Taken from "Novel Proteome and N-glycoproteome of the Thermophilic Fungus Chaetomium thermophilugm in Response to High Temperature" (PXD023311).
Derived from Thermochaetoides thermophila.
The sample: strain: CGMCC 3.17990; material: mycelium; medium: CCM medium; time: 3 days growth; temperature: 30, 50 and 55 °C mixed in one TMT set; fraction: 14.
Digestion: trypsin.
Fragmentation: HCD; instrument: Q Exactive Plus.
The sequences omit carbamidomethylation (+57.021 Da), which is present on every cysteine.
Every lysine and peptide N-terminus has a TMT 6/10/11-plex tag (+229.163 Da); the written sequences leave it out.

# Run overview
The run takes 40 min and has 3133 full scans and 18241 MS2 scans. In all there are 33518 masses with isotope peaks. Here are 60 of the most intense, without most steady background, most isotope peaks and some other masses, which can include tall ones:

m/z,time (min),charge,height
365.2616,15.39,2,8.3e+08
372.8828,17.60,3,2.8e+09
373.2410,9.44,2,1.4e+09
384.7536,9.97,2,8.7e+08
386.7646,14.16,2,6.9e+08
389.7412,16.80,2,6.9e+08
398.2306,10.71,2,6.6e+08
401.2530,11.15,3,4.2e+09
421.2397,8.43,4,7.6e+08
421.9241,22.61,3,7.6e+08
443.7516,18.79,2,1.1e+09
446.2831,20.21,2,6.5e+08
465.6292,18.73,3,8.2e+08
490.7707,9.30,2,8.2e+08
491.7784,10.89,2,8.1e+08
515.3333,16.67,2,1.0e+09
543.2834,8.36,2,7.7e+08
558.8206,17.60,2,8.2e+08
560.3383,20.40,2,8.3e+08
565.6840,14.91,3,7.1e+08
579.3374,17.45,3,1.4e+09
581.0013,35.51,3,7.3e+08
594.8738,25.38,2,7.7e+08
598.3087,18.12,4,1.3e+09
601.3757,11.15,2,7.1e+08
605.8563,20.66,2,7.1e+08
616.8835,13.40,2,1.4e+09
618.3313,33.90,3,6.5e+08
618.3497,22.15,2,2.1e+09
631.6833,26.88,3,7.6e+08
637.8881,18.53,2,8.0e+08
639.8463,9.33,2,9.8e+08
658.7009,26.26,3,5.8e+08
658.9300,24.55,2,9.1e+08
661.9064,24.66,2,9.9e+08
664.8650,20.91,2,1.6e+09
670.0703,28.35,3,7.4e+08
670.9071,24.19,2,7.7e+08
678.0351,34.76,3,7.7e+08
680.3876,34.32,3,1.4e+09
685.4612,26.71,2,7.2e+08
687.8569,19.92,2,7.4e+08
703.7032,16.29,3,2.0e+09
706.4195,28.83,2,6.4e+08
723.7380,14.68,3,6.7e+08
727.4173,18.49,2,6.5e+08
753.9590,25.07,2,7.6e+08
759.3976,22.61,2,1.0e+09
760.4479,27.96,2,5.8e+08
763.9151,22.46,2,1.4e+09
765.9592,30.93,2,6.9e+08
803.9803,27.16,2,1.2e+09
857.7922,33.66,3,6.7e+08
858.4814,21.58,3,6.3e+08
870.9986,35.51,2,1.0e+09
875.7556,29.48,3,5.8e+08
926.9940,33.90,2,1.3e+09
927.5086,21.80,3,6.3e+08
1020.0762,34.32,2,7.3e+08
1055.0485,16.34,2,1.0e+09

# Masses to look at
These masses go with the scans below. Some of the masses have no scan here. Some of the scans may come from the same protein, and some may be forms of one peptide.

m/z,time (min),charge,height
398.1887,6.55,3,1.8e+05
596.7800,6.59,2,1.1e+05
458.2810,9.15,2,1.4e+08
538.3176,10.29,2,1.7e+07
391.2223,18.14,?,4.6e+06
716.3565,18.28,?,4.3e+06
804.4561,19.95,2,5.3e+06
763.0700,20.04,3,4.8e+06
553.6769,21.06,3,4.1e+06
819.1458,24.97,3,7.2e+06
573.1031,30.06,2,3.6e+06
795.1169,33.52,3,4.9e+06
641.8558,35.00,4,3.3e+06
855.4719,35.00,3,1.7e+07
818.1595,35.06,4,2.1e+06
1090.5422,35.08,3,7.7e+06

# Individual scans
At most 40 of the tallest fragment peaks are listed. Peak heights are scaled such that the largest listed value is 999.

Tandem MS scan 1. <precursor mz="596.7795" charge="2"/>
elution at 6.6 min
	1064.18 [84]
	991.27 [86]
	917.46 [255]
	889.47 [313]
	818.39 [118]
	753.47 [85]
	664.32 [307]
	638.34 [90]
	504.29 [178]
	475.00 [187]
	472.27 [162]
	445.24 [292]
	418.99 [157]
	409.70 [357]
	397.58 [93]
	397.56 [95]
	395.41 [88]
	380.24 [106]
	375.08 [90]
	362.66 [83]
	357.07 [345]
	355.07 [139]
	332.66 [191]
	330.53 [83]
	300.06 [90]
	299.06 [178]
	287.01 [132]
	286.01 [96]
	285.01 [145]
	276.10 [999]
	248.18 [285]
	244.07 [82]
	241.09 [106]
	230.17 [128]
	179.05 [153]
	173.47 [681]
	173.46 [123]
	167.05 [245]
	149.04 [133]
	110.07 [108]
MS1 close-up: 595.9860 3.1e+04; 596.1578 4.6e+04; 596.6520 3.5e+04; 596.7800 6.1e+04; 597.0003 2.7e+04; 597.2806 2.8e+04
Peaks accounted for: 110.07: imm(H), 179.05: y1, 230.17: whole tag, 276.10: y2, 409.70: b5^2, 504.29: b2, 664.32: b3, 818.39: b5, 889.47: a6, 917.46: b6
Putative IDs: {"HHCPGVPC": "98%"}
Source protein: Cell division control protein 42-like protein (CTHT_0069960, G0SHG7, Chaetomium thermophilum)

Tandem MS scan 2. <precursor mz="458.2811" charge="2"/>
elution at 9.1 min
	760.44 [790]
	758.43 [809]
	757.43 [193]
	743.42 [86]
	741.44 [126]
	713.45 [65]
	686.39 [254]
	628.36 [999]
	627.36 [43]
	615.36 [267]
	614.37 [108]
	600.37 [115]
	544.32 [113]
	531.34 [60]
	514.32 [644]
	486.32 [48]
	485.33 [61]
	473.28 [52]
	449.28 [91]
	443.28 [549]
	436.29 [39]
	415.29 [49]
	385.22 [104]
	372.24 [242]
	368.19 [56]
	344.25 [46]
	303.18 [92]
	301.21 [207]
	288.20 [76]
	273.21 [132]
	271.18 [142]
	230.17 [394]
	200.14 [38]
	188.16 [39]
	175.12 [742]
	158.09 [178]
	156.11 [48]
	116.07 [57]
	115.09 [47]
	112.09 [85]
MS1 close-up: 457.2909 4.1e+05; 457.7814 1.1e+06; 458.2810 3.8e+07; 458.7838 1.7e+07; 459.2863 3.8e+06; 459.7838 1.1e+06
Peaks accounted for: 112.09: imm(R-17), 158.09: y1-17, 175.12: y1, 230.17: whole tag, 271.18: y2-17, 273.21: a1, 288.20: y2, 301.21: b1, 344.25: a2, 372.24: b2, 385.22: y3-17, 415.29: a3, 443.28: b3, 449.28: precursor-18^2, 473.28: y4, 486.32: a4, 514.32: b4, 544.32: y5, 600.37: a5, 615.36: y6, 628.36: b5, 713.45: a6, 741.44: b6
Putative IDs: {"AAAANLR": "99%"}
Source protein: NADH-ubiquinone oxidoreductase-like protein (CTHT_0016630, G0S2B3, Chaetomium thermophilum)

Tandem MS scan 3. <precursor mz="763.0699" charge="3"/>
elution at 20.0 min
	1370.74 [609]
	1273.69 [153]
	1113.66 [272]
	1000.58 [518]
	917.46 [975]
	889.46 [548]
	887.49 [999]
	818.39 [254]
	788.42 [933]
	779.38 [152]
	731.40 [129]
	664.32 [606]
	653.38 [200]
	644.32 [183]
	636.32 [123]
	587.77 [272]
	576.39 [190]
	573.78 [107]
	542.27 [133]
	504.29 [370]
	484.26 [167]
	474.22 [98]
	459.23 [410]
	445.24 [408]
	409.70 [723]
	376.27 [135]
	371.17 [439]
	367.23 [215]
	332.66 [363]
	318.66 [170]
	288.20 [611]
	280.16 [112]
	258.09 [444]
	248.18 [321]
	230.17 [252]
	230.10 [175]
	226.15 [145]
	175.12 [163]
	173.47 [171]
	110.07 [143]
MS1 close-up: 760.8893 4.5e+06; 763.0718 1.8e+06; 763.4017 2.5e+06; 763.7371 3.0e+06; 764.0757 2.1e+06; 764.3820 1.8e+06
Against scan 1, this peptide measures about 1094.64 Da heavier. Shared peaks include scan 1's b2, b3, b5, b5^2 and b6. Shifted by that mass: that scan's y1 to 1273.69 (y11 here), y2 to 1370.74 (y12 here).
Peaks accounted for: 110.07: imm(H), 175.12: y1, 230.10: internal CP-28, 230.17: whole tag, 258.09: internal CP, 288.20: y2, 332.66: b3^2, 367.23: b1, 371.17: internal PCL, 409.70: b5^2, 459.23: b6^2, 484.26: internal PCLI, 504.29: b2, 587.77: b8^2, 636.32: a3, 644.32: b9^2, 664.32: b3, 731.40: y6, 788.42: y7, 818.39: b5, 887.49: y8, 889.46: a6, 917.46: b6, 1000.58: y9, 1113.66: y10, 1273.69: y11, 1370.74: y12
Putative IDs: {"HHCPGVPCLIVGTQVDLR": "99%"}
Source protein: Cell division control protein 42-like protein (CTHT_0069960, G0SHG7, Chaetomium thermophilum)

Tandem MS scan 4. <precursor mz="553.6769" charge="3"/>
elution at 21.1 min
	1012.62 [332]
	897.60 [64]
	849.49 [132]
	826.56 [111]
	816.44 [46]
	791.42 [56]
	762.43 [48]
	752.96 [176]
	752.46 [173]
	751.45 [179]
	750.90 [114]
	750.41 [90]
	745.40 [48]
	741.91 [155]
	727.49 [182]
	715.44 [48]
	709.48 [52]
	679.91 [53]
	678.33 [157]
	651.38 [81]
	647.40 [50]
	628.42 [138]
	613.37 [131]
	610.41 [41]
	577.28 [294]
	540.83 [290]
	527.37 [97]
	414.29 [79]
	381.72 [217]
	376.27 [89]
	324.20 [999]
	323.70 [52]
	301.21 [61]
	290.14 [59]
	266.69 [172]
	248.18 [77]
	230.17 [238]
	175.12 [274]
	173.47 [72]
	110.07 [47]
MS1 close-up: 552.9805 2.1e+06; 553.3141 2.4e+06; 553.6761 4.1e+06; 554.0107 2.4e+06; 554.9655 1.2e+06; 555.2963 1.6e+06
Peaks accounted for: 230.17: whole tag, 266.69: y2^2, 301.21: b1, 324.20: y3^2, 376.27: y1, 381.72: y4^2, 414.29: b2, 527.37: b3, 610.41: b4-18, 628.42: b4, 647.40: y3, 679.91: y10^2, 709.48: b5-18, 727.49: b5, 745.40: y4-17, 762.43: y4, 816.44: y5-17, 826.56: b6, 897.60: b7, 1012.62: b8
Putative IDs: {"AILTVVAN(deam)DRK": "99%"}
Source protein: Uncharacterized protein (CTHT_0006440, G0RYE8, Chaetomium thermophilum)

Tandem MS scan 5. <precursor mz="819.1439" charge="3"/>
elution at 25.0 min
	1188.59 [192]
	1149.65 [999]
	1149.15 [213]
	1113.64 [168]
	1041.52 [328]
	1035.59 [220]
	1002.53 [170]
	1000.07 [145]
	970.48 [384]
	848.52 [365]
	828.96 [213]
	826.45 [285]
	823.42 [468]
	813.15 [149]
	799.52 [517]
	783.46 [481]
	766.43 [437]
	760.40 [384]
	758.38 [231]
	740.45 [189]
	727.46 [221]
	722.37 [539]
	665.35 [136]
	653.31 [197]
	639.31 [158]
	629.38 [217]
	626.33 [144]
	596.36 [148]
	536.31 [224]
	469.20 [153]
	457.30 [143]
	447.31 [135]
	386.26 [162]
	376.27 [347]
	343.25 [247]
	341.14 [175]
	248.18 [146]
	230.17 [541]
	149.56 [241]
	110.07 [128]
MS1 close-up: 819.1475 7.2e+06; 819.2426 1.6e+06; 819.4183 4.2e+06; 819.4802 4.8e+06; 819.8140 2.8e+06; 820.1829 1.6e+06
Peaks accounted for: 230.17: whole tag, 376.27: y1, 386.26: b2, 447.31: y2, 457.30: b3, 727.46: y12^2, 760.40: b6, 783.46: y13-17^2, 799.52: y6, 813.15: precursor-18^3, 828.96: b14^2, 848.52: y14^2, 1000.07: y17^2, 1002.53: b8, 1035.59: y18^2
Putative IDs: {"GVATSDIESQLGLRPGVVAK": "90%"}
Source protein: Helix-turn-helix domain-containing protein (CTHT_0058760, G0SCY0, Chaetomium thermophilum)

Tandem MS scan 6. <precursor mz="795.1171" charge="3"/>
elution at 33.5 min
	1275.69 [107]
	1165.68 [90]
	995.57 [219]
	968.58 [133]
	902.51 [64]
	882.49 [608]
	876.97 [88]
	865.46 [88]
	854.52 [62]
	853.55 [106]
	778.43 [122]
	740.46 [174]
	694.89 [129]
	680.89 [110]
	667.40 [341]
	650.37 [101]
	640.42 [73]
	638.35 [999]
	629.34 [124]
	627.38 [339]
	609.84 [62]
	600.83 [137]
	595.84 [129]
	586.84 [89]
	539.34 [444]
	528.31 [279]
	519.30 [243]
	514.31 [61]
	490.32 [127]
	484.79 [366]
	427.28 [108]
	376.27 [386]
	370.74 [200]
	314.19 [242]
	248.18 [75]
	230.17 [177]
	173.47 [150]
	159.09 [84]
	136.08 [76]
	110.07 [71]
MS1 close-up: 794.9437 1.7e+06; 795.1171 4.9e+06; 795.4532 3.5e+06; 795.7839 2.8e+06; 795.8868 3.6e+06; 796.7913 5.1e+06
Peaks accounted for: 110.07: imm(H), 136.08: imm(Y), 230.17: whole tag, 314.19: b3^2, 370.74: b4^2, 376.27: y1, 427.28: b5^2, 484.79: b6^2, 490.32: b2, 519.30: b7-18^2, 528.31: b7^2, 539.34: y2, 600.83: b8-18^2, 609.84: b8^2, 627.38: b3, 629.34: b9-18^2, 638.35: b9^2, 650.37: y3-17, 667.40: y3, 694.89: b10^2, 740.46: b4, 778.43: y4-17, 853.55: b5, 865.46: y5-17, 882.49: y5, 968.58: b6, 995.57: y6, 1165.68: y8, 1275.69: b9
Putative IDs: {"FLHLLDSYGLLSQQYK": "99%"}
Source protein: TAP42-like protein (CTHT_0032550, G0S579, Chaetomium thermophilum)

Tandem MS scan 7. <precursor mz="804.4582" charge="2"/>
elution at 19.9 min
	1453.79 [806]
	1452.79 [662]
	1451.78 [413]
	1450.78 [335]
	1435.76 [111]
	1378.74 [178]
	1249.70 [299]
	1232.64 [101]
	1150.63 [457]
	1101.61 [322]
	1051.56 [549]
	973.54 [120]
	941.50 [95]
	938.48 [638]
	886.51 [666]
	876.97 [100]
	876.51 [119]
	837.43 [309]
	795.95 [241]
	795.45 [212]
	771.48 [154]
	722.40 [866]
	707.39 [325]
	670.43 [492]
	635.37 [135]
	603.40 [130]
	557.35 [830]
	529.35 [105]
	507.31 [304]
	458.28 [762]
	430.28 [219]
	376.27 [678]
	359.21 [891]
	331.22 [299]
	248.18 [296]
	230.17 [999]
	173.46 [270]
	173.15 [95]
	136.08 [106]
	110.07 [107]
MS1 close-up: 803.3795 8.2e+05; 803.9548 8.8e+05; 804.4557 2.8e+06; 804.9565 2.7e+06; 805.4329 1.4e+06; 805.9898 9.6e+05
Peaks accounted for: 230.17: whole tag, 331.22: a1, 359.21: b1, 376.27: y1, 430.28: a2, 458.28: b2, 507.31: y2, 529.35: a3, 557.35: b3, 635.37: y3, 670.43: b4, 722.40: y4, 771.48: b5, 795.45: precursor-18^2, 795.95: precursor-17^2, 837.43: y5, 886.51: b6, 938.48: y6, 973.54: b7, 1051.56: y7, 1150.63: y8, 1232.64: b9, 1249.70: y9
Putative IDs: {"EVVLTDSQMK": "99%"}
Source protein: Proline dehydrogenase (CTHT_0074640, G0SI62, Chaetomium thermophilum)

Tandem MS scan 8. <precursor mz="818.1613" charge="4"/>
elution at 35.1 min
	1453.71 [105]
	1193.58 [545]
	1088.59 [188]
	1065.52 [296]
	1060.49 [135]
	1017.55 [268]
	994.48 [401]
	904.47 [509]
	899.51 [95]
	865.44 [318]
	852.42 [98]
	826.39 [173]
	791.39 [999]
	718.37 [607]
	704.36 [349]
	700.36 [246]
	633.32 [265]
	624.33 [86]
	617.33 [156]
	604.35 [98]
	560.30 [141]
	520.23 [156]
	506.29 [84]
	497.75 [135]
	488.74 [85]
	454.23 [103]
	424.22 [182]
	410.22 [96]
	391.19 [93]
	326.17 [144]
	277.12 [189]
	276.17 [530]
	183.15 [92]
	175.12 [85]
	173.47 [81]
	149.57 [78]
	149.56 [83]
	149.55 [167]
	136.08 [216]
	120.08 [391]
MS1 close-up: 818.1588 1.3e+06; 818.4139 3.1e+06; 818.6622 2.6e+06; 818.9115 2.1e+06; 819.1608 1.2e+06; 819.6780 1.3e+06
Peaks accounted for: 120.08: imm(F), 136.08: imm(Y), 175.12: y1, 276.17: y2, 277.12: internal FE, 326.17: internal PLD, 391.19: y3, 454.23: internal QPLD, 520.23: y4, 560.30: b3, 617.33: b4, 624.33: internal PLDQGL, 633.32: y5, 700.36: b5-18, 704.36: y6, 718.37: b5, 791.39: y7, 865.44: b6, 904.47: y8, 994.48: b7, 1017.55: y9, 1065.52: b8, 1088.59: y10, 1193.58: b9, 1453.71: y13
Putative IDs: {"GCIGTFEAQPLDQGLSDYALISALEDTR": "99%"}
Source protein: AMMECR1 domain-containing protein (CTHT_0017190, G0S2G9, Chaetomium thermophilum)

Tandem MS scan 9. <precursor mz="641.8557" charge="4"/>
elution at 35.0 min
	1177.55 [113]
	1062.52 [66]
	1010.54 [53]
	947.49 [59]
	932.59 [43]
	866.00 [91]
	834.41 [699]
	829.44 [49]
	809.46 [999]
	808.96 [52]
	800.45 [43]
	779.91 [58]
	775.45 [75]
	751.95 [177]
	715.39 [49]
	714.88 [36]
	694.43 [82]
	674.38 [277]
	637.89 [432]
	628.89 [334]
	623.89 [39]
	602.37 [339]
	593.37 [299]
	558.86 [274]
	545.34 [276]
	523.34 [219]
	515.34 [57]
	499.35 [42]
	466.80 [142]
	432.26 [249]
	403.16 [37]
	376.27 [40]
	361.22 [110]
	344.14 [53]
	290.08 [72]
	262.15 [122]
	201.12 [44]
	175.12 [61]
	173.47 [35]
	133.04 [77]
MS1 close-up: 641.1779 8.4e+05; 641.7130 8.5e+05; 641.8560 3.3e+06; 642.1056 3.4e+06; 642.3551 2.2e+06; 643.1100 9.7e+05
Peaks accounted for: 133.04: imm(C(cam)), 175.12: y1, 262.15: y2, 290.08: internal CE, 344.14: internal IDD, 361.22: y3, 403.16: internal ICE, 432.26: y4, 466.80: b7^2, 499.35: b2, 523.34: b8^2, 545.34: y5, 558.86: b9^2, 593.37: b10-18^2, 602.37: b10^2, 628.89: b11-18^2, 637.89: b11^2, 674.38: y6, 694.43: b12^2, 751.95: b13^2, 800.45: b14-18^2, 809.46: b14^2, 834.41: y7, 866.00: b15^2, 932.59: b7, 947.49: y8, 1010.54: b17^2, 1062.52: y9, 1177.55: y10
Putative IDs: {"RLPPPAALASAIDDICELAVSR": "99%"}
Source protein: Proline dehydrogenase (CTHT_0074640, G0SI62, Chaetomium thermophilum)

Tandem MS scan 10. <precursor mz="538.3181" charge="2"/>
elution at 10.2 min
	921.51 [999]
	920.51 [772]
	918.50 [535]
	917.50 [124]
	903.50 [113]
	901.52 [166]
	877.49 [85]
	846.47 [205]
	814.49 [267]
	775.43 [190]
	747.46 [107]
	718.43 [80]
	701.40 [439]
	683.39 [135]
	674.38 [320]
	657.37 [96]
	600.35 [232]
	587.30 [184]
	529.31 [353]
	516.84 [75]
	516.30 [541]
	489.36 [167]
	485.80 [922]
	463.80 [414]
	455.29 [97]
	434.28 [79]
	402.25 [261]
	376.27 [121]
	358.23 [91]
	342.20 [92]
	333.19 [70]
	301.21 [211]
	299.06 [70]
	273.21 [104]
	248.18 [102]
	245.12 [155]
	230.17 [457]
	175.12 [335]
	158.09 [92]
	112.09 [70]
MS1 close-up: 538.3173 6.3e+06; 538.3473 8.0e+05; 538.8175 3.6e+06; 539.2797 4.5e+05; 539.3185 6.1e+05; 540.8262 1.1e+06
Peaks accounted for: 112.09: imm(R-17), 158.09: y1-17, 175.12: y1, 230.17: whole tag, 245.12: y2-17, 273.21: a1, 301.21: b1, 402.25: b2, 529.31: precursor-18^2, 600.35: b4, 674.38: y6, 683.39: b5-18, 701.40: b5, 775.43: y7, 814.49: b6, 901.52: b7
Putative IDs: {"ATPTTLSR": "99%"}
Source protein: Proline dehydrogenase (CTHT_0074640, G0SI62, Chaetomium thermophilum)

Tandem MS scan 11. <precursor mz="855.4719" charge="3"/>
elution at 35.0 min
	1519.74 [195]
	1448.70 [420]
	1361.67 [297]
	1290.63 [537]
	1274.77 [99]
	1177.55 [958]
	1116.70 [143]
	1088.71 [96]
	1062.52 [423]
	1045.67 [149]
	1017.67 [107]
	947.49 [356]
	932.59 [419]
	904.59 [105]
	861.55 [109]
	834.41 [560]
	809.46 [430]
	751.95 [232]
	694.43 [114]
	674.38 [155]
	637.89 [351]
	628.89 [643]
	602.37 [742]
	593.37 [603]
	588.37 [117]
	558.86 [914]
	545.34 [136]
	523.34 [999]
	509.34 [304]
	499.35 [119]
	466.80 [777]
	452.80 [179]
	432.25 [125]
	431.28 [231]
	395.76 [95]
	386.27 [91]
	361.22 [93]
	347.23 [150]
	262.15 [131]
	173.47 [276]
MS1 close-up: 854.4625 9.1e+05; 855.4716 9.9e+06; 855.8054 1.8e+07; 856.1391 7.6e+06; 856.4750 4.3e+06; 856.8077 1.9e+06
The same neutral mass as scan 9, at another charge and at about the same time. Shared peaks include scan 9's y3, y4, y5, y6, y7, y8, y9 and y10.
Peaks accounted for: 262.15: y2, 347.23: b4^2, 361.22: y3, 386.27: b1, 395.76: b5^2, 431.28: b6^2, 432.25: y4, 466.80: b7^2, 499.35: b2, 523.34: b8^2, 545.34: y5, 558.86: b9^2, 593.37: b10-18^2, 602.37: b10^2, 628.89: b11-18^2, 637.89: b11^2, 674.38: y6, 694.43: b12^2, 751.95: b13^2, 809.46: b14^2, 834.41: y7, 861.55: b6, 904.59: a7, 932.59: b7, 947.49: y8, 1017.67: a8, 1045.67: b8, 1062.52: y9, 1088.71: a9, 1116.70: b9, 1177.55: y10, 1274.77: b11, 1290.63: y11, 1361.67: y12, 1448.70: y13, 1519.74: y14
Putative IDs: {"RLPPPAALASAIDDICELAVSR": "99%"}
Source protein: Proline dehydrogenase (CTHT_0074640, G0SI62, Chaetomium thermophilum)

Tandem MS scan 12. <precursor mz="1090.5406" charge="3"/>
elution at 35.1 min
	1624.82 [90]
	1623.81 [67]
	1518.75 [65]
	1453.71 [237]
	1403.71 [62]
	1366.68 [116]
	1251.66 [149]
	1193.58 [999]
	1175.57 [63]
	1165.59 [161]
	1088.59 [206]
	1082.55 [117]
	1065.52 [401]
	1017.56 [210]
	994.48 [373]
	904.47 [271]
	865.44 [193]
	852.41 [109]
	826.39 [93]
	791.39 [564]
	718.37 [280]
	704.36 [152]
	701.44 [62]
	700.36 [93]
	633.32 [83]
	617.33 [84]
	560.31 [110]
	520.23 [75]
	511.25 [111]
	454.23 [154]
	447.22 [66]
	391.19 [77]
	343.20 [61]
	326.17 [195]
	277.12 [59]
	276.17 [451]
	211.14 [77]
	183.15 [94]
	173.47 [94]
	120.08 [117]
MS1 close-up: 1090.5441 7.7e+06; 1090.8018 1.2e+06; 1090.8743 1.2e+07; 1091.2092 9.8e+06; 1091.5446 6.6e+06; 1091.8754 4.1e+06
Same neutral mass as scan 8, in a different charge state and at about the same time. The peaks in common include scan 8's y4, y5, y6, y7, y8, y9, y10 and y13.
Peaks accounted for: 120.08: imm(F), 183.15: internal PL-28, 211.14: internal PL, 276.17: y2, 277.12: internal FE, 326.17: internal PLD, 391.19: y3, 447.22: b2, 454.23: internal QPLD, 511.25: internal PLDQG, 520.23: y4, 560.31: b3, 617.33: b4, 633.32: y5, 700.36: b5-18, 704.36: y6, 718.37: b5, 791.39: y7, 865.44: b6, 904.47: y8, 994.48: b7, 1017.56: y9, 1065.52: b8, 1088.59: y10, 1165.59: a9, 1175.57: b9-18, 1193.58: b9, 1251.66: y11, 1366.68: y12, 1403.71: b11, 1453.71: y13, 1518.75: b12, 1623.81: y15, 1624.82: y15 isotope
Putative IDs: {"GCIGTFEAQPLDQGLSDYALISALEDTR": "99%"}
Source protein: AMMECR1 domain-containing protein (CTHT_0017190, G0S2G9, Chaetomium thermophilum)

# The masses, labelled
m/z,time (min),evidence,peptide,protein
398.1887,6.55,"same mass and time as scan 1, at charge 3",HHCPGVPC,Cell division control protein 42-like protein (G0SHG7)
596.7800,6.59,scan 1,HHCPGVPC,Cell division control protein 42-like protein (G0SHG7)
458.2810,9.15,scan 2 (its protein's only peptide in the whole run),AAAANLR,NADH-ubiquinone oxidoreductase-like protein (G0S2B3) (rests on one peptide)
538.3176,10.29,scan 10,ATPTTLSR,Proline dehydrogenase (G0SI62)
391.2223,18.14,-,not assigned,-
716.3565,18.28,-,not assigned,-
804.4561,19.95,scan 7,EVVLTDSQMK,Proline dehydrogenase (G0SI62)
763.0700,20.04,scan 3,HHCPGVPCLIVGTQVDLR,Cell division control protein 42-like protein (G0SHG7)
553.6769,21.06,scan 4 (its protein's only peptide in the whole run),AILTVVAN(deam)DRK,Uncharacterized protein (G0RYE8) (rests on one peptide)
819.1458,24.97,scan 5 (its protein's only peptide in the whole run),GVATSDIESQLGLRPGVVAK,Helix-turn-helix domain-containing protein (G0SCY0) (rests on one peptide)
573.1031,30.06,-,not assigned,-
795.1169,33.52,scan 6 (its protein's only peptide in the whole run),FLHLLDSYGLLSQQYK,TAP42-like protein (G0S579) (rests on one peptide)
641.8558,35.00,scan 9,RLPPPAALASAIDDICELAVSR,Proline dehydrogenase (G0SI62)
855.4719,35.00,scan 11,RLPPPAALASAIDDICELAVSR,Proline dehydrogenase (G0SI62)
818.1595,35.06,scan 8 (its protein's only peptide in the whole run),GCIGTFEAQPLDQGLSDYALISALEDTR,AMMECR1 domain-containing protein (G0S2G9) (rests on one peptide)
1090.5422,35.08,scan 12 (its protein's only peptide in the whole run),GCIGTFEAQPLDQGLSDYALISALEDTR,AMMECR1 domain-containing protein (G0S2G9) (rests on one peptide)

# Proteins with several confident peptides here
- Scans 1 and 3: 2 peptides of Cell division control protein 42-like protein (CTHT_0069960, G0SHG7, Chaetomium thermophilum). These scans cover residues 240-257 of its 330 residues.
- Scans 7, 9, 10 and 11: 3 peptides of Proline dehydrogenase (CTHT_0074640, G0SI62, Chaetomium thermophilum). These scans cover residues 63-72, 129-150 and 196-203 of its 387 residues.